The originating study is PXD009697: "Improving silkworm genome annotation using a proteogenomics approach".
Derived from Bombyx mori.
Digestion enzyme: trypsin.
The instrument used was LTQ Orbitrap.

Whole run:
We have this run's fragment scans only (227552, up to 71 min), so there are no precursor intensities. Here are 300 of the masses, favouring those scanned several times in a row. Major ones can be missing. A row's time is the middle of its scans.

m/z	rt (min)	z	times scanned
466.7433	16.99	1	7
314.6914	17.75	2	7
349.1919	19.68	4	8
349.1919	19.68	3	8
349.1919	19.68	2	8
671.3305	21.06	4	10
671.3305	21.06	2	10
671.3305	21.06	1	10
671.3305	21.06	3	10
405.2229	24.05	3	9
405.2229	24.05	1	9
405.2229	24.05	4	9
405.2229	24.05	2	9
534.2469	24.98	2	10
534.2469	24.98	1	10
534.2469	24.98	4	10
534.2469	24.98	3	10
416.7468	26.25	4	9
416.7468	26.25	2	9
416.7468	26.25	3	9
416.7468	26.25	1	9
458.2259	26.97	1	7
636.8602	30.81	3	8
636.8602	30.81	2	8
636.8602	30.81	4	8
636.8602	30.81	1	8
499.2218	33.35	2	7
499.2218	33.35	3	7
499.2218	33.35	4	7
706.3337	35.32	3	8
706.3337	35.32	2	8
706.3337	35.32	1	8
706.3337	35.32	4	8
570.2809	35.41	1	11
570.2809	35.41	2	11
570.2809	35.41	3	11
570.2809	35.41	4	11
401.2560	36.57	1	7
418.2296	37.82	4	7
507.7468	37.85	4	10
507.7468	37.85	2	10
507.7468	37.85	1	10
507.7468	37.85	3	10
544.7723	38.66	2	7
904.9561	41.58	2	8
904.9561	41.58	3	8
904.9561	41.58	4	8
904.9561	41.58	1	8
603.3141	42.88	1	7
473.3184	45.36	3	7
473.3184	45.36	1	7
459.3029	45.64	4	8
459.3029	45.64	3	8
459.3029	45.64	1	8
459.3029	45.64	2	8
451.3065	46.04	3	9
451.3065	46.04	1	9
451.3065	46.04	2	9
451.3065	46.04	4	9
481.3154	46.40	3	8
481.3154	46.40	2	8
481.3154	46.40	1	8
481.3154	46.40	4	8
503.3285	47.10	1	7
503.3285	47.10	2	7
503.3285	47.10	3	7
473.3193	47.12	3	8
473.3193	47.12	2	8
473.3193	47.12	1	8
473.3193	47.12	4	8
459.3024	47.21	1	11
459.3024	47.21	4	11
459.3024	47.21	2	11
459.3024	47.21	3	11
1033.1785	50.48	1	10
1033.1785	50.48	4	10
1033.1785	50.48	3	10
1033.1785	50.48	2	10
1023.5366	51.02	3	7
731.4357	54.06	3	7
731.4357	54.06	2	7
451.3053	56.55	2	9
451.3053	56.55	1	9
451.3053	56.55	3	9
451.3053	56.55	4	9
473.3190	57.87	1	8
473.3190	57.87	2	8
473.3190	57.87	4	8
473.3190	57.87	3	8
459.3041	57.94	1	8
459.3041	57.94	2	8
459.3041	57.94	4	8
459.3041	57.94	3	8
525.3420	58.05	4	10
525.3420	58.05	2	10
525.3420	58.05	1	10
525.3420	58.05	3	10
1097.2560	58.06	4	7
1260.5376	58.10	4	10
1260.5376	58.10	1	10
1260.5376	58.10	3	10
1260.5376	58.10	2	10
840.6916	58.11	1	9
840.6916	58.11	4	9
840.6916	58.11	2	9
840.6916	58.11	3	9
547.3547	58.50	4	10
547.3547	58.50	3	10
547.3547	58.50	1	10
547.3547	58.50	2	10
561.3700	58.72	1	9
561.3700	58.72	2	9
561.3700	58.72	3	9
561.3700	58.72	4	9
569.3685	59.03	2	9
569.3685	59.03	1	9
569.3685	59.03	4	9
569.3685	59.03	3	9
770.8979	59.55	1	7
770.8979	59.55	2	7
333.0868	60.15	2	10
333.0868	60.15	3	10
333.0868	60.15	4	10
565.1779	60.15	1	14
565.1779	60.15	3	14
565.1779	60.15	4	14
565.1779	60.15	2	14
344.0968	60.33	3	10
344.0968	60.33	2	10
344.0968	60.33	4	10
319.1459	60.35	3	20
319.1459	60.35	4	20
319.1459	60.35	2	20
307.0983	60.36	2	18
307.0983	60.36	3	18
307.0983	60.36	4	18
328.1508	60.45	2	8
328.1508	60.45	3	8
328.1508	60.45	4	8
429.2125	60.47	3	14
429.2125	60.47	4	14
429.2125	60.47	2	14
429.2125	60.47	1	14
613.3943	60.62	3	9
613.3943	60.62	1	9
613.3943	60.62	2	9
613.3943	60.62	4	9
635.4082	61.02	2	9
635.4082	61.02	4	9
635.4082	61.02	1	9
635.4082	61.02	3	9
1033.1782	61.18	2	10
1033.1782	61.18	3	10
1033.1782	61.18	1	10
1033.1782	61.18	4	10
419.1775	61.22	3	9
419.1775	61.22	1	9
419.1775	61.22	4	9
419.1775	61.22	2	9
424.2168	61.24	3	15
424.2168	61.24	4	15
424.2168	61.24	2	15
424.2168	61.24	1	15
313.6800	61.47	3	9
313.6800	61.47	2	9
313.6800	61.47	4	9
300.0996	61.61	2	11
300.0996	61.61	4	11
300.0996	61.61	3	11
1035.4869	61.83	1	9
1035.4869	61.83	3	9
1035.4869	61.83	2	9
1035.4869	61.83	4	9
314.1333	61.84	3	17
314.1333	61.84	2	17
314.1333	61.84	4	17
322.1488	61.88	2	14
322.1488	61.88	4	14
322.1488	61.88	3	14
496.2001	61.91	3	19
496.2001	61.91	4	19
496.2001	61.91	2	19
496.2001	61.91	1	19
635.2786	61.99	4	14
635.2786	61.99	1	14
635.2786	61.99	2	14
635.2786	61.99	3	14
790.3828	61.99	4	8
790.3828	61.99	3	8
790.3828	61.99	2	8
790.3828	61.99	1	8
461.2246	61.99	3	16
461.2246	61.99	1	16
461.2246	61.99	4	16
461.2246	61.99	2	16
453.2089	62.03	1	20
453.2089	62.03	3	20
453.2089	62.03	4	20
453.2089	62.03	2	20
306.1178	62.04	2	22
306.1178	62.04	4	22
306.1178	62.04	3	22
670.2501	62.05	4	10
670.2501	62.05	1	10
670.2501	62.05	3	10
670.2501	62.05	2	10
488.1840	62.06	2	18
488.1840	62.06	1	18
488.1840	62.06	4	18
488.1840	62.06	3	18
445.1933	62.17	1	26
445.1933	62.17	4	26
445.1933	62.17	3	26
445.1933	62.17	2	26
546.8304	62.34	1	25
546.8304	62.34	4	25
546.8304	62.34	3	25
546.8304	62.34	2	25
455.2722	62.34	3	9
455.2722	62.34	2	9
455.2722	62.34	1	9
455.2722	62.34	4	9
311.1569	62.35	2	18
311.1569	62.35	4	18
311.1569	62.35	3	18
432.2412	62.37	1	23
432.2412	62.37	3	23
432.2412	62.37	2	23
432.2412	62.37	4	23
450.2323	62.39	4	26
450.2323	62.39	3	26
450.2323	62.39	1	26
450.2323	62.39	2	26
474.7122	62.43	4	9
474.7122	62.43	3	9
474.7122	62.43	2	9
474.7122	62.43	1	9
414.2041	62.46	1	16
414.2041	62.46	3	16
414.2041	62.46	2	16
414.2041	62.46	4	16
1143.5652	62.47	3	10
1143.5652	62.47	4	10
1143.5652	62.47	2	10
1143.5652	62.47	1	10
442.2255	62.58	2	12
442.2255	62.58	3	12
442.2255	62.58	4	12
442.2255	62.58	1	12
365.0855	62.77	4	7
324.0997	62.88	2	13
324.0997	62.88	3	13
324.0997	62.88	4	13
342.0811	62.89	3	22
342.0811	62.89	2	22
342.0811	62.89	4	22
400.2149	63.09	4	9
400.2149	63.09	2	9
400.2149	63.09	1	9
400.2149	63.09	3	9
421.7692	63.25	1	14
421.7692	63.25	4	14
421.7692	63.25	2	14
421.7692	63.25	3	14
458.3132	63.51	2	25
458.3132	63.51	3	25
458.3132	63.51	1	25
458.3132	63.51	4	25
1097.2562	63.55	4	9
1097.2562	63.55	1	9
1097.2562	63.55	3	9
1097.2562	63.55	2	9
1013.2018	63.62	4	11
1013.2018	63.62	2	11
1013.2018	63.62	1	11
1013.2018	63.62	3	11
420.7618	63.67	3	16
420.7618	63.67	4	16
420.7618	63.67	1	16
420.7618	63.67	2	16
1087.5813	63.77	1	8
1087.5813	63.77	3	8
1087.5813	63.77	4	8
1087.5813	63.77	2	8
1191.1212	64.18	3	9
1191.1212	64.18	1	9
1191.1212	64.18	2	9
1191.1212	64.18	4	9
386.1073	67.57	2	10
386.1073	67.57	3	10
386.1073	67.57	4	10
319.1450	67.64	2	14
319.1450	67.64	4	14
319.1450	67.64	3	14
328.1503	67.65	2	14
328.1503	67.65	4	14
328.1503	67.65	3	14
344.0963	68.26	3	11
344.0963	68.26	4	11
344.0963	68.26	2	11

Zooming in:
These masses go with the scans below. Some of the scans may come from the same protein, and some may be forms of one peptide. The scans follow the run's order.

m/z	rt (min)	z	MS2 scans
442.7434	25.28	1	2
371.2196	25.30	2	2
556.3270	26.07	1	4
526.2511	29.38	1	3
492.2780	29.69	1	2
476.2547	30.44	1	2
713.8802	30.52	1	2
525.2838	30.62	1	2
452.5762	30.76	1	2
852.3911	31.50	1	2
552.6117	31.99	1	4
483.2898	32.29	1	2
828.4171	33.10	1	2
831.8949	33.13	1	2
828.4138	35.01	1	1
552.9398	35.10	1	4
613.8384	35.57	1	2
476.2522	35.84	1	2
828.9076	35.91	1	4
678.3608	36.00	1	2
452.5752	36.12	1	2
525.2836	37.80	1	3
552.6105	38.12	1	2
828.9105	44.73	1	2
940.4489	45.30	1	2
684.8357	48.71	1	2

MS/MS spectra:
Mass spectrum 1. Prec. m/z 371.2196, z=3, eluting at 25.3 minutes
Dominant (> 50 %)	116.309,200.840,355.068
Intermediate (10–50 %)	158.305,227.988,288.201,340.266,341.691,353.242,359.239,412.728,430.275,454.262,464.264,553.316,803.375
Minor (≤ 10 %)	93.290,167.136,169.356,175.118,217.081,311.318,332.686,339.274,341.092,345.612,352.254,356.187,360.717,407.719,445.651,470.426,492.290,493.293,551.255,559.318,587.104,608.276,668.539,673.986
Assignment: KVPEVEAALR - confident, 99%
Peak assignments:
mz,ion
175.118,y_1
288.201,y_2
359.239,y_3
430.275,y_4
559.318,y_5
454.262,b_4
341.691,b_6^2
412.728,b_8^2
332.686,b_6-H2O^2

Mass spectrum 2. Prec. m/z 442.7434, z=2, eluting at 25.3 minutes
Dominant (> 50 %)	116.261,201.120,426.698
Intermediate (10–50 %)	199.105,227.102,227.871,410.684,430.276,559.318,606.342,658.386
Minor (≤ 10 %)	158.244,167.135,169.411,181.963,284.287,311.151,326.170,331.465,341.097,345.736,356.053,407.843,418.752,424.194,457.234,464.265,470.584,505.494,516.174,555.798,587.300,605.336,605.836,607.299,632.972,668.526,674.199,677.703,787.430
Relative to scan 1, the neutral mass is about 227.16 Da lighter. Shared peaks include that scan's y_4 and y_5. Moved by the same mass: that scan's b_4 to 227.102 (b_2 here).
Assignment: PEVEAALR - confident, 98%
Peak assignments:
mz,ion
430.276,y_4
559.318,y_5
658.386,y_6
787.430,y_7
227.102,b_2
326.170,b_3
199.105,a_2

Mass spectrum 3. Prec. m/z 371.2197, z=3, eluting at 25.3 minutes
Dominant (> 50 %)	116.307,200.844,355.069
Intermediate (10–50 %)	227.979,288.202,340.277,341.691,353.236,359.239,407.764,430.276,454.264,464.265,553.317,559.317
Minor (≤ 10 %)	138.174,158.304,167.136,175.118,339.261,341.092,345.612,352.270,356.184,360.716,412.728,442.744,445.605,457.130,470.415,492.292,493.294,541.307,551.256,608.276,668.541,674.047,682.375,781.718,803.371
The same precursor as scan 1 and at about the same time. Shared peaks include that scan's b_4, b_6^2, b_8^2, y_1, y_2, y_3, y_4 and y_5.
Assignment: KVPEVEAALR - confident, 99%
Peak assignments:
mz,ion
175.118,y_1
288.202,y_2
359.239,y_3
430.276,y_4
559.317,y_5
442.744,y_8^2
454.264,b_4
682.375,b_6
341.691,b_6^2
412.728,b_8^2
541.307,y_5-H2O

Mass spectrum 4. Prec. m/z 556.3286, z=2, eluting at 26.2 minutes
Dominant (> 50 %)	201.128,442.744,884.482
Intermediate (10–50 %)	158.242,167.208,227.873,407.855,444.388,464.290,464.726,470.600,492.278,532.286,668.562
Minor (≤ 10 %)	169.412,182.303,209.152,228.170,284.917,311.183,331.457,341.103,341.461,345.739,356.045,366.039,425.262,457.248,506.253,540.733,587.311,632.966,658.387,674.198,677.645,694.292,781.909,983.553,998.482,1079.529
Assignment: KVPEVEAALR - tentative, 40%
Peak assignments:
mz,ion
658.387,y_6
884.482,y_8
442.744,y_8^2
983.553,y_9
492.278,y_9^2
228.170,b_2

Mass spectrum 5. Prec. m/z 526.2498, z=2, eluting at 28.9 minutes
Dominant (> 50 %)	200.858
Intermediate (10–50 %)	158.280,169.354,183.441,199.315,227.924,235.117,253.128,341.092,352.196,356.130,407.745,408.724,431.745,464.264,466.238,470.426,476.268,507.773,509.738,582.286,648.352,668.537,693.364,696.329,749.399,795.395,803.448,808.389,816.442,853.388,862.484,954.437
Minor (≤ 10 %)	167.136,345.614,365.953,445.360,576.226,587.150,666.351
Assignment: PTFDDLSEK - leaning, 65%
Peak assignments:
mz,ion
476.268,y_4
853.388,y_7
954.437,y_8
576.226,b_5

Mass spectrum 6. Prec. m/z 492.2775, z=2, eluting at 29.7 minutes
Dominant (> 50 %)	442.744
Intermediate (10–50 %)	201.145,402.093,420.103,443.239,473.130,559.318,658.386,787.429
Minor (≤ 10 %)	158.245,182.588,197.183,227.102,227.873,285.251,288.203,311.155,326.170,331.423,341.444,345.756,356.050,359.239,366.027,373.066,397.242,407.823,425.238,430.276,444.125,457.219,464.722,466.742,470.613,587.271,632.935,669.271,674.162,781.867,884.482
Against scan 2, the neutral mass is about 99.07 Da heavier. Recurring here: that scan's y_4, y_5, y_6 and y_7. Shifted by that mass: that scan's b_2 to 326.170 (b_3 here), b_3 to 425.238 (b_4 here).
Assignment: VPEVEAALR - confident, 99%
Peak assignments:
mz,ion
288.203,y_2
359.239,y_3
430.276,y_4
559.318,y_5
658.386,y_6
787.429,y_7
884.482,y_8
442.744,y_8^2
326.170,b_3
425.238,b_4
397.242,a_4
227.102,int. PE

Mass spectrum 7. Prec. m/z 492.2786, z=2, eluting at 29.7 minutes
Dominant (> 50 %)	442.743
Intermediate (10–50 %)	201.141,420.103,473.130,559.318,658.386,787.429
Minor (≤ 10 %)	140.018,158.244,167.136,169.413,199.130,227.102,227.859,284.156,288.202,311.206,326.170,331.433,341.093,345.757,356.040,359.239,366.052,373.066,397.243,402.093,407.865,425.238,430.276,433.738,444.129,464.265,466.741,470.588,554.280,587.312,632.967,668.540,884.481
Same precursor as scan 6 and at about the same time. The peaks in common include that scan's y_2, y_3, y_4, y_5, y_6, y_7, y_8 and y_8^2.
Assignment: VPEVEAALR - confident, 99%
Peak assignments:
mz,ion
288.202,y_2
359.239,y_3
430.276,y_4
559.318,y_5
658.386,y_6
787.429,y_7
884.481,y_8
442.743,y_8^2
326.170,b_3
425.238,b_4
554.280,b_5
433.738,y_8-H2O^2
397.243,a_4
227.102,int. PE

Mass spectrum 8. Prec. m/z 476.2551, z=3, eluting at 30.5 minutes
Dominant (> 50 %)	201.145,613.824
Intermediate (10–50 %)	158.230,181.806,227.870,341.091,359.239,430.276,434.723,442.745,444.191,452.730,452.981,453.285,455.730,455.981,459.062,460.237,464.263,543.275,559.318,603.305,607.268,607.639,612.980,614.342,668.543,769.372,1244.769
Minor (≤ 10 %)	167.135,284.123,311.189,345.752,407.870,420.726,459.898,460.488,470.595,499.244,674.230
Compared with scan 3, this peptide measures about 315.11 Da heavier. Shared peaks include that scan's y_3, y_4, y_5 and y_8^2. Shifted by that mass, divided by the ion's charge: scan 3's b_4 to 769.372 (b_7 here), b_6^2 to 499.244 (b_9^2 here).
Assignment: AEDKVPEVEAALR - fairly confident, 90%
Peak assignments:
mz,ion
359.239,y_3
430.276,y_4
559.318,y_5
442.745,y_8^2
543.275,b_5
769.372,b_7
434.723,b_8^2
499.244,b_9^2

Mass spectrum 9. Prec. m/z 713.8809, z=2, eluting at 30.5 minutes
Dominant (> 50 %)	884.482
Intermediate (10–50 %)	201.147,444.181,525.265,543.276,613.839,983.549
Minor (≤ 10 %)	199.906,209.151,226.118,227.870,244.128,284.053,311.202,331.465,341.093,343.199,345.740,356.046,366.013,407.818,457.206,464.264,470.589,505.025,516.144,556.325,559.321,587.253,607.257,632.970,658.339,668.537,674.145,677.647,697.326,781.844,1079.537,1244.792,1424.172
Assignment: AEDKVPEVEAALR - fairly confident, 90%
Peak assignments:
mz,ion
559.321,y_5
884.482,y_8
983.549,y_9
556.325,y_10^2
613.839,y_11^2
543.276,b_5
525.265,b_5-H2O
244.128,int. DK
343.199,int. DKV

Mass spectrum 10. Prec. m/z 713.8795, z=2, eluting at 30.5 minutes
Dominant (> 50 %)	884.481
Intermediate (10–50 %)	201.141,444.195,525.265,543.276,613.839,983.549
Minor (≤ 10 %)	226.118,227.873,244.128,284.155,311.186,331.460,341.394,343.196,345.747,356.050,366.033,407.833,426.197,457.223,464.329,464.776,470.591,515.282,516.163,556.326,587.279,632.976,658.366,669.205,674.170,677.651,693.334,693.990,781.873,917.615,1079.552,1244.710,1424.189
The same precursor as scan 9 and at about the same time. Recurring here: that scan's b_5, y_8, y_9, y_10^2 and y_11^2.
Assignment: AEDKVPEVEAALR - fairly confident, 90%
Peak assignments:
mz,ion
884.481,y_8
983.549,y_9
556.326,y_10^2
613.839,y_11^2
543.276,b_5
426.197,b_4-H2O
525.265,b_5-H2O
515.282,a_5
244.128,int. DK
343.196,int. DKV

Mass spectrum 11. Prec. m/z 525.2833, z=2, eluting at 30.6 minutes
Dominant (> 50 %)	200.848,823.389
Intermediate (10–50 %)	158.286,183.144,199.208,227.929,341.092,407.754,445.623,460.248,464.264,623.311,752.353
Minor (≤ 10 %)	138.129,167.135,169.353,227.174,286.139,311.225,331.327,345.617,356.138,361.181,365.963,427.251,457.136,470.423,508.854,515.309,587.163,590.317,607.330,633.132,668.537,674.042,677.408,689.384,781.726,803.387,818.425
Assignment: LIAEYVQ(+0.98)GR - confident, 98%
Peak assignments:
mz,ion
361.181,y_3
460.248,y_4
623.311,y_5
752.353,y_6
823.389,y_7
227.174,b_2
427.251,b_4
590.317,b_5
689.384,b_6
818.425,b_7
286.139,int. VQ(+0.98)G

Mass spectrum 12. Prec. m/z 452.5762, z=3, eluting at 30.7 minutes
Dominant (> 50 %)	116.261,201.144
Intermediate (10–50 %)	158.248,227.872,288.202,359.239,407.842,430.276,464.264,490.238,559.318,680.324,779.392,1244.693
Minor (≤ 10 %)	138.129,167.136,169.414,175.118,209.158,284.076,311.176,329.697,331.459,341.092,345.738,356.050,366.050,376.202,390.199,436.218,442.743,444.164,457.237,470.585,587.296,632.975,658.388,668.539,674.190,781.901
Compared with scan 8, the neutral mass is about 71.04 Da lighter. Shared peaks include that scan's y_3, y_4, y_5 and y_8^2.
Assignment: EDKVPEVEAALR - confident, 99%
Peak assignments:
mz,ion
175.118,y_1
288.202,y_2
359.239,y_3
430.276,y_4
559.318,y_5
658.388,y_6
329.697,y_6^2
442.743,y_8^2
680.324,b_6-H2O
779.392,b_7-H2O
390.199,b_7-H2O^2
490.238,b_9-H2O^2

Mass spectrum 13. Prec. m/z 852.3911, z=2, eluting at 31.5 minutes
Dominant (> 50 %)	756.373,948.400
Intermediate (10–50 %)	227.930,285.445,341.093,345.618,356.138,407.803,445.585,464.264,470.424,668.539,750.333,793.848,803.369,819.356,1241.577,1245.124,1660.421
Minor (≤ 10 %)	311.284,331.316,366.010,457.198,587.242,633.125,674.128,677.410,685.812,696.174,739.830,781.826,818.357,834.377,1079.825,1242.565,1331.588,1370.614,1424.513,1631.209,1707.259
Assignment: SERPEGYEPPVQ(+0.98)ESV - fairly confident, 95%
Peak assignments:
mz,ion
756.373,y_7
1331.588,y_12
819.356,b_7
948.400,b_8
1241.577,b_11
1370.614,b_12
685.812,b_12^2
750.333,b_13^2
793.848,b_14^2

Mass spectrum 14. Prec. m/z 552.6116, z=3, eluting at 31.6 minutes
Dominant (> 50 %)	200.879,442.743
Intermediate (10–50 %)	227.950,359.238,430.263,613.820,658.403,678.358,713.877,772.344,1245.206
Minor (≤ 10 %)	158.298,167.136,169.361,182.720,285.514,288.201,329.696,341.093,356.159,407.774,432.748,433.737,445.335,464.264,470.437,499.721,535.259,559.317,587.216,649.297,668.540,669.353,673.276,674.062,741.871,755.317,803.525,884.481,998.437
Against scan 9, this peptide measures about 229.07 Da heavier. The peaks in common include that scan's y_5 and y_8. Moved by the same mass: that scan's b_5 to 772.344 (b_7 here).
Assignment: NN(+0.98)AEDKVPEVEAALR - tentative, 60%; N(+0.98)NAEDKVPEVEAALR - doubtful, 35%
The doubt is over which residue is modified.
Peak assignments, assuming the first:
mz,ion
288.201,y_2
359.238,y_3
559.317,y_5
329.696,y_6^2
884.481,y_8
442.743,y_8^2
678.358,y_12^2
713.877,y_13^2
673.276,b_6
772.344,b_7
998.437,b_9
499.721,b_9^2
649.297,b_12^2
433.737,y_8-H2O^2
669.353,y_12-H2O^2
755.317,b_7-NH3

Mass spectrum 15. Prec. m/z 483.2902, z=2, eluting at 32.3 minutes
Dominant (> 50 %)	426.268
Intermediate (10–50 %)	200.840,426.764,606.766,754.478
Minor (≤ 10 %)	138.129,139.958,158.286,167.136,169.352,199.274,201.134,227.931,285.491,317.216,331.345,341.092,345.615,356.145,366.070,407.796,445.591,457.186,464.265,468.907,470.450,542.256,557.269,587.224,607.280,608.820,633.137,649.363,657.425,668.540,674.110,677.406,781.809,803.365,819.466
Assignment: GGPPGLGIGLK - confident, 99%
Peak assignments:
mz,ion
317.216,y_3
657.425,y_7
754.478,y_8
426.268,y_9^2
649.363,b_8
819.466,b_10

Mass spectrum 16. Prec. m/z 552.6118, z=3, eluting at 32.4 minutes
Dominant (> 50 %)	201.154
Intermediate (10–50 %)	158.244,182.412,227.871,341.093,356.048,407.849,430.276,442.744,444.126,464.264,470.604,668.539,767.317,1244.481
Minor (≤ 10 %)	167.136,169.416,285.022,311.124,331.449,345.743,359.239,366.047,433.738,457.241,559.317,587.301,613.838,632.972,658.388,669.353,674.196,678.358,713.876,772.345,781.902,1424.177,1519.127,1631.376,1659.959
Assignment: NN(+0.98)AEDKVPEVEAALR - tentative, 45%; N(+0.98)NAEDKVPEVEAALR - tentative, 40%
Peak assignments, assuming the first:
mz,ion
359.239,y_3
430.276,y_4
559.317,y_5
658.388,y_6
442.744,y_8^2
613.838,y_11^2
678.358,y_12^2
713.876,y_13^2
772.345,b_7
433.738,y_8-H2O^2
669.353,y_12-H2O^2

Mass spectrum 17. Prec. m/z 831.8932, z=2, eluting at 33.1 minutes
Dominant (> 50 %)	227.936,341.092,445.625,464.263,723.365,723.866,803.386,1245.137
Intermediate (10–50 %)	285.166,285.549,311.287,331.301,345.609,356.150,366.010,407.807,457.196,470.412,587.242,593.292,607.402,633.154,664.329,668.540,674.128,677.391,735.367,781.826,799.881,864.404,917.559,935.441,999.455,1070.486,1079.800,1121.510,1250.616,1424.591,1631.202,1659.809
Assignment: IVQ(+0.98)AEGEAEAAEM(+15.99)LGK - fairly confident, 85%
Peak assignments:
mz,ion
593.292,y_5
664.329,y_6
735.367,y_7
864.404,y_8
935.441,y_9
1121.510,y_11
999.455,b_10
1070.486,b_11

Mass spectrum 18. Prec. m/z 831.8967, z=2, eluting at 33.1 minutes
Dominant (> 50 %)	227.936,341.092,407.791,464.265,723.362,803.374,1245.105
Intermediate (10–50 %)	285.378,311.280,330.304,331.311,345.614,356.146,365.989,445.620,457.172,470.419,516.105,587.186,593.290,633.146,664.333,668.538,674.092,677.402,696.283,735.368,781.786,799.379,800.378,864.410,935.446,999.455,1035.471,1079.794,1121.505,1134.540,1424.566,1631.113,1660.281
Same precursor as scan 17 and at about the same time. Recurring here: scan 17's b_10, y_5, y_6, y_7, y_8, y_9 and y_11.
Assignment: IVQ(+0.98)AEGEAEAAEM(+15.99)LGK - fairly confident, 85%
Peak assignments:
mz,ion
593.290,y_5
664.333,y_6
735.368,y_7
864.410,y_8
935.446,y_9
1121.505,y_11
799.379,b_8
999.455,b_10

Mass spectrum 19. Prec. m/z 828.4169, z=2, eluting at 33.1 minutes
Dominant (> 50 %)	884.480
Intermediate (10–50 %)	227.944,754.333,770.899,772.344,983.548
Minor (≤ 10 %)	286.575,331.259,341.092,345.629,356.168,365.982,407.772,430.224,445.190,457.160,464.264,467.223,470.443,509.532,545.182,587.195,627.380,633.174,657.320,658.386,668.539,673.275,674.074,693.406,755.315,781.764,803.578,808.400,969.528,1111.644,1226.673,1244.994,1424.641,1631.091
Compared with scan 9, this peptide measures about 229.07 Da heavier. Recurring here: that scan's y_8 and y_9. Moved by the same mass: that scan's b_5 to 772.344 (b_7 here).
Assignment: N(+0.98)NAEDKVPEVEAALR - fairly confident, 85%
Peak assignments:
mz,ion
658.386,y_6
884.480,y_8
983.548,y_9
1111.644,y_10
1226.673,y_11
770.899,y_14^2
545.182,b_5
673.275,b_6
772.344,b_7
754.333,b_7-H2O
755.315,b_7-NH3

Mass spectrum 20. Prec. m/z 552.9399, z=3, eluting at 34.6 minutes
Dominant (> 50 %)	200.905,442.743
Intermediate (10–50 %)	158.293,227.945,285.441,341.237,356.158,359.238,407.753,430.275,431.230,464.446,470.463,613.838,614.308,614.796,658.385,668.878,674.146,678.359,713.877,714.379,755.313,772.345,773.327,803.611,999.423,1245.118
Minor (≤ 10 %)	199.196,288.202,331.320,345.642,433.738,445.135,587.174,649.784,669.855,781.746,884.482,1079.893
Compared with scan 19, this peptide measures about 0.98 Da heavier. The peaks in common include scan 19's y_6 and y_8. Shifted by that mass: scan 19's b_7 to 773.327.
Assignment: N(+0.98)N(+0.98)AEDKVPEVEAALR - confident, 99%
Peak assignments:
mz,ion
288.202,y_2
359.238,y_3
430.275,y_4
658.385,y_6
884.482,y_8
442.743,y_8^2
613.838,y_11^2
678.359,y_12^2
713.877,y_13^2
773.327,b_7
999.423,b_9
649.784,b_12^2
433.738,y_8-H2O^2
755.313,b_7-H2O
714.379,y_13^2+i

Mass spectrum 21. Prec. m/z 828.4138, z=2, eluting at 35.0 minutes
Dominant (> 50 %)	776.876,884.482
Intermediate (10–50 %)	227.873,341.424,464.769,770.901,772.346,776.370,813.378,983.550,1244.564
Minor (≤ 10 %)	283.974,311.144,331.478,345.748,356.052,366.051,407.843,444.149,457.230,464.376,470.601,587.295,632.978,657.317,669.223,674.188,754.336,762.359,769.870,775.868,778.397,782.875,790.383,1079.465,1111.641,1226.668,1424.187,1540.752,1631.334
Same precursor as scan 19, but 2 min later. The peaks in common include that scan's b_7, y_8, y_9, y_10, y_11 and y_14^2.
Assignment: N(+0.98)NAEDKVPEVEAALR - fairly confident, 85%
Peak assignments:
mz,ion
884.482,y_8
983.550,y_9
1111.641,y_10
1226.668,y_11
770.901,y_14^2
772.346,b_7
754.336,b_7-H2O

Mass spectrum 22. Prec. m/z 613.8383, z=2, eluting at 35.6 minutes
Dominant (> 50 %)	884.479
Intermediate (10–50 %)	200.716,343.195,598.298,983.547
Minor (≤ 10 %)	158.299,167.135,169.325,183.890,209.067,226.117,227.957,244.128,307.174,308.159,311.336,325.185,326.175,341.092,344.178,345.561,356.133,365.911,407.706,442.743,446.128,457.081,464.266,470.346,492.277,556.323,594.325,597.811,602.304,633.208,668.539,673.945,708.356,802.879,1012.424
Against scan 10, the neutral mass is about 200.08 Da lighter. Shared peaks include that scan's y_8, y_9 and y_10^2. Moved by the same mass: that scan's b_5 to 343.195 (b_3 here).
Assignment: DKVPEVEAALR - leaning, 65%
Peak assignments:
mz,ion
884.479,y_8
442.743,y_8^2
983.547,y_9
492.277,y_9^2
556.323,y_10^2
244.128,b_2
343.195,b_3
226.117,b_2-H2O
325.185,b_3-H2O

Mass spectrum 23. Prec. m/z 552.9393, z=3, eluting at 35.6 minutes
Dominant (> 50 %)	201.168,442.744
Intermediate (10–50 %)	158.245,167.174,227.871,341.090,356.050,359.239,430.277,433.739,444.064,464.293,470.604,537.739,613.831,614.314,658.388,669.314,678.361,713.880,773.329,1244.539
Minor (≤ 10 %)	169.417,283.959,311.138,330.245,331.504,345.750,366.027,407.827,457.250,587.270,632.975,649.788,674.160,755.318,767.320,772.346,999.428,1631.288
Same precursor as scan 20. Shared peaks include scan 20's b_9, b_12^2, y_3, y_4, y_6, y_8^2, y_12^2 and y_13^2.
Assignment: N(+0.98)N(+0.98)AEDKVPEVEAALR - confident, 99%
Peak assignments:
mz,ion
359.239,y_3
430.277,y_4
658.388,y_6
442.744,y_8^2
678.361,y_12^2
713.880,y_13^2
773.329,b_7
999.428,b_9
649.788,b_12^2
433.739,y_8-H2O^2
755.318,b_7-H2O

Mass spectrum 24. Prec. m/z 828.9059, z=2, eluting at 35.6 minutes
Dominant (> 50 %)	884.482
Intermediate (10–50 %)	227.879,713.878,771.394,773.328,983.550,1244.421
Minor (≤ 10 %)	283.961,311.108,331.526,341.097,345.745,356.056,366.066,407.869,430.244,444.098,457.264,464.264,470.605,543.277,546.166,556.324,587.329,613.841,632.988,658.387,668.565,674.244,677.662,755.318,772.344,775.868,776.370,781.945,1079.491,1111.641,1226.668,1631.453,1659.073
Same neutral mass as scan 20, at another charge. The peaks in common include that scan's b_7, y_6, y_8, y_11^2 and y_13^2.
Assignment: N(+0.98)N(+0.98)AEDKVPEVEAALR - confident, 99%
Peak assignments:
mz,ion
658.387,y_6
884.482,y_8
983.550,y_9
1111.641,y_10
556.324,y_10^2
1226.668,y_11
613.841,y_11^2
713.878,y_13^2
771.394,y_14^2
546.166,b_5
773.328,b_7
755.318,b_7-H2O

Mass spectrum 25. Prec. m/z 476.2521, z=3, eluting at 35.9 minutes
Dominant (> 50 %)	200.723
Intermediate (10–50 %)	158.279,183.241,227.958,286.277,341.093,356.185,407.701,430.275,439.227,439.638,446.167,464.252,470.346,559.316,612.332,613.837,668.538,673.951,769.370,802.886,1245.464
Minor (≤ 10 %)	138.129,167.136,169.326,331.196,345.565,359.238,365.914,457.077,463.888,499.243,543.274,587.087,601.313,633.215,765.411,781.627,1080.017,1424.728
The same precursor as scan 8, but 5 min later. Shared peaks include scan 8's b_5, b_7, b_9^2, y_3, y_4 and y_5.
Assignment: AEDKVPEVEAALR - confident, 99%
Peak assignments:
mz,ion
359.238,y_3
430.275,y_4
559.316,y_5
613.837,y_11^2
543.274,b_5
769.370,b_7
499.243,b_9^2

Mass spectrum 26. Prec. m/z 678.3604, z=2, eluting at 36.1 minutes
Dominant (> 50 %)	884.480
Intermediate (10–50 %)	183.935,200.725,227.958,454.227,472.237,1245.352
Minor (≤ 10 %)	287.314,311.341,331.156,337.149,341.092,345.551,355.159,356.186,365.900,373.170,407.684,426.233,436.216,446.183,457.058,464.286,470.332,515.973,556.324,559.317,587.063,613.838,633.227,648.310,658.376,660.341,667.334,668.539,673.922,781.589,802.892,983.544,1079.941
Against scan 25, this peptide measures about 71.03 Da lighter. Recurring here: scan 25's y_5 and y_11^2. Moved by the same mass: scan 25's b_5 to 472.237 (b_4 here).
Assignment: EDKVPEVEAALR - confident, 99%
Peak assignments:
mz,ion
559.317,y_5
884.480,y_8
983.544,y_9
556.324,y_10^2
613.838,y_11^2
373.170,b_3
472.237,b_4
355.159,b_3-H2O
454.227,b_4-H2O

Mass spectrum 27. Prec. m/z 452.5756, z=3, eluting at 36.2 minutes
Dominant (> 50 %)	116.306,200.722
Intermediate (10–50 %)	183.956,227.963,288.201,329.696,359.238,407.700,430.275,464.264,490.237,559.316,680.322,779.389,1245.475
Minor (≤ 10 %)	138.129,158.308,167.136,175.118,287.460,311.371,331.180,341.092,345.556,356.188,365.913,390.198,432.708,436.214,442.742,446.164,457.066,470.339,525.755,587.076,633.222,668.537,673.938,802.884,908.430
Same precursor as scan 12, but 5 min later. Shared peaks include that scan's y_1, y_2, y_3, y_4, y_5, y_6^2 and y_8^2.
Assignment: EDKVPEVEAALR - confident, 99%
Peak assignments:
mz,ion
175.118,y_1
288.201,y_2
359.238,y_3
430.275,y_4
559.316,y_5
329.696,y_6^2
442.742,y_8^2
680.322,b_6-H2O
779.389,b_7-H2O
390.198,b_7-H2O^2
908.430,b_8-H2O
490.237,b_9-H2O^2
525.755,b_10-H2O^2

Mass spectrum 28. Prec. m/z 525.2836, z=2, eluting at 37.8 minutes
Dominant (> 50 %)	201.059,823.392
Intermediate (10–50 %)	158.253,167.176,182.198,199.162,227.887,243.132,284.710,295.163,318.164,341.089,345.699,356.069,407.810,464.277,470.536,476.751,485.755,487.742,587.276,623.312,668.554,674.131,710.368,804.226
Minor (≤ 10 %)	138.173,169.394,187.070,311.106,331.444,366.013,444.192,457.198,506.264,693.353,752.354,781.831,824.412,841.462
Same precursor as scan 11, but 7 min later. Shared peaks include scan 11's y_5, y_6 and y_7.
Assignment: LIAEYVQ(+0.98)GR - leaning, 70%
Peak assignments:
mz,ion
623.312,y_5
752.354,y_6
823.392,y_7

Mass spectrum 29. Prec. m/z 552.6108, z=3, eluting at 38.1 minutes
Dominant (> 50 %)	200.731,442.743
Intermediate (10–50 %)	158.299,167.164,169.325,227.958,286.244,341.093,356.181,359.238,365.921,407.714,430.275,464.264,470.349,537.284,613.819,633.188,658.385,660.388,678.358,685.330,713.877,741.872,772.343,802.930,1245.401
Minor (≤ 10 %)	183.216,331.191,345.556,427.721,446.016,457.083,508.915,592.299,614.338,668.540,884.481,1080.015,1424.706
Assignment: NN(+0.98)AEDKVPEVEAALR - tentative, 45%; N(+0.98)NAEDKVPEVEAALR - tentative, 40%
The doubt is over which residue is modified.
Peak assignments, assuming the first:
mz,ion
359.238,y_3
430.275,y_4
658.385,y_6
884.481,y_8
442.743,y_8^2
678.358,y_12^2
713.877,y_13^2
772.343,b_7

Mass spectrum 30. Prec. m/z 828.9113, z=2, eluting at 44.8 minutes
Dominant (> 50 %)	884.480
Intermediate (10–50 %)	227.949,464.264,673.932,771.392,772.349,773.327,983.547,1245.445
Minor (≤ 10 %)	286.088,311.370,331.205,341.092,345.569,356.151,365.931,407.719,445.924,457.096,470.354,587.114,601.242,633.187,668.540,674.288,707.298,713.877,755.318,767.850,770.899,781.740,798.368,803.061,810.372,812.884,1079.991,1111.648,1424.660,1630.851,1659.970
Same neutral mass as scan 20, in a different charge state, but 10 min later. Shared peaks include that scan's b_7, y_8 and y_13^2.
Assignment: N(+0.98)N(+0.98)AEDKVPEVEAALR - leaning, 65%; NN(+0.98)AEDKVPEVEAALR picked at isotope +1 - doubtful, 15%; N(+0.98)NAEDKVPEVEAALR picked at isotope +1 - doubtful, 10%
Either deamidation, or the instrument picked a heavier isotope.
Peak assignments, assuming the first:
mz,ion
884.480,y_8
983.547,y_9
1111.648,y_10
713.877,y_13^2
771.392,y_14^2
773.327,b_7
755.318,b_7-H2O

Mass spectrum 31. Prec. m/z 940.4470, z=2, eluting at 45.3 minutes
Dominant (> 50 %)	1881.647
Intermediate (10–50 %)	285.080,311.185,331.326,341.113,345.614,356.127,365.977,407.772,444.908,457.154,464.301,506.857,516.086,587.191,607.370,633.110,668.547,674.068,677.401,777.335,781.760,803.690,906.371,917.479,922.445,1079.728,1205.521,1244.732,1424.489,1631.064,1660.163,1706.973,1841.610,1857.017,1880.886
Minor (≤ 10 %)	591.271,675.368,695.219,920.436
Assignment: VFEVSLADLQ(+0.98)ADTDAER - fairly confident, 85%
Peak assignments:
mz,ion
591.271,y_5
777.335,y_7
906.371,y_8
1205.521,y_11
675.368,b_6

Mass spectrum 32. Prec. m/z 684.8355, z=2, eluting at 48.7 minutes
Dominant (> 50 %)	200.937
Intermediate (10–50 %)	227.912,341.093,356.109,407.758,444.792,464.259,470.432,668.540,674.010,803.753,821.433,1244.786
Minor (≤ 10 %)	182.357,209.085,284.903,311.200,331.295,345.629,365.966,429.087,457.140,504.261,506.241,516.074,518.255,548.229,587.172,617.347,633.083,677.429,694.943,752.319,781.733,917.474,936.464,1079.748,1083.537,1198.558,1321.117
Assignment: GIDFDGFIEDLK - fairly confident, 90%
Peak assignments:
mz,ion
504.261,y_4
617.347,y_5
821.433,y_7
936.464,y_8
1083.537,y_9
1198.558,y_10
548.229,b_5
752.319,b_7

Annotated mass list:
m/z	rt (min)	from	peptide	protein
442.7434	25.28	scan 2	PEVEAALR	27 kDa glycoprotein (Q8T113)
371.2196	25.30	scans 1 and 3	KVPEVEAALR	27 kDa glycoprotein (Q8T113)
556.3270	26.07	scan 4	KVPEVEAALR (only a guess)	27 kDa glycoprotein (Q8T113), if the peptide is right
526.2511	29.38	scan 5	PTFDDLSEK (uncertain)	Prohibitin (Q2F5N1), if the peptide is right
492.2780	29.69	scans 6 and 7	VPEVEAALR	27 kDa glycoprotein (Q8T113)
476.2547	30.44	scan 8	AEDKVPEVEAALR	27 kDa glycoprotein (Q8T113)
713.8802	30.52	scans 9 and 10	AEDKVPEVEAALR	27 kDa glycoprotein (Q8T113)
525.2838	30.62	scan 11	LIAEYVQ(+0.98)GR	Small ribosomal subunit protein eS1 (Q64FN2)
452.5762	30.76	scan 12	EDKVPEVEAALR	27 kDa glycoprotein (Q8T113)
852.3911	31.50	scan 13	SERPEGYEPPVQ(+0.98)ESV	Small ribosomal subunit protein eS1 (Q64FN2)
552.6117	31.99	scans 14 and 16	NN(+0.98)AEDKVPEVEAALR (site uncertain)	27 kDa glycoprotein (Q8T113)
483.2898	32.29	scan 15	GGPPGLGIGLK	Prohibitin (Q2F5N1)
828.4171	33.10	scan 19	N(+0.98)NAEDKVPEVEAALR	27 kDa glycoprotein (Q8T113)
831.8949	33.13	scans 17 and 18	IVQ(+0.98)AEGEAEAAEM(+15.99)LGK	Prohibitin (Q2F5N1)
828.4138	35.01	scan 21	N(+0.98)NAEDKVPEVEAALR	27 kDa glycoprotein (Q8T113)
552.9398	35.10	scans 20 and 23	N(+0.98)N(+0.98)AEDKVPEVEAALR	27 kDa glycoprotein (Q8T113)
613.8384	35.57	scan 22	DKVPEVEAALR (uncertain)	27 kDa glycoprotein (Q8T113), if the peptide is right
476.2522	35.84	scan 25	AEDKVPEVEAALR	27 kDa glycoprotein (Q8T113)
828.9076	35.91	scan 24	N(+0.98)N(+0.98)AEDKVPEVEAALR	27 kDa glycoprotein (Q8T113)
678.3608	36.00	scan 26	EDKVPEVEAALR	27 kDa glycoprotein (Q8T113)
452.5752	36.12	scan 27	EDKVPEVEAALR	27 kDa glycoprotein (Q8T113)
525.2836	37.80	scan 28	LIAEYVQ(+0.98)GR (uncertain)	Small ribosomal subunit protein eS1 (Q64FN2), if the peptide is right
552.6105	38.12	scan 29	NN(+0.98)AEDKVPEVEAALR (site uncertain)	27 kDa glycoprotein (Q8T113)
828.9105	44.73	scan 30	N(+0.98)N(+0.98)AEDKVPEVEAALR (uncertain)	27 kDa glycoprotein (Q8T113)
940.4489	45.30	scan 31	VFEVSLADLQ(+0.98)ADTDAER	Small ribosomal subunit protein eS1 (Q64FN2)
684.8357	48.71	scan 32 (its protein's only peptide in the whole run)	GIDFDGFIEDLK	Aspartate aminotransferase (A0A8R1WID8) (rests on one peptide)

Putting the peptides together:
- Scans 1, 2, 3, 6, 7, 8, 9, 10, 12, 14, 16, 19, 20, 21, 23, 24, 25, 26, 27, 29 and 30: 6 peptides of 27 kDa glycoprotein (Q8T113). These scans cover residues 34-48 of its 227 residues. Scans 4 and 22 may belong here too.
- Scans 11, 13 and 31: 3 peptides of Small ribosomal subunit protein eS1 (Q64FN2). These scans cover residues 66-82, 89-97 and 249-263 of its 263 residues. Scan 28 may belong here too.
- Scans 15, 17 and 18: 2 peptides of Prohibitin (693108, Q2F5N1). These scans cover residues 16-26 and 226-241 of its 299 residues. Scan 5 may belong here too.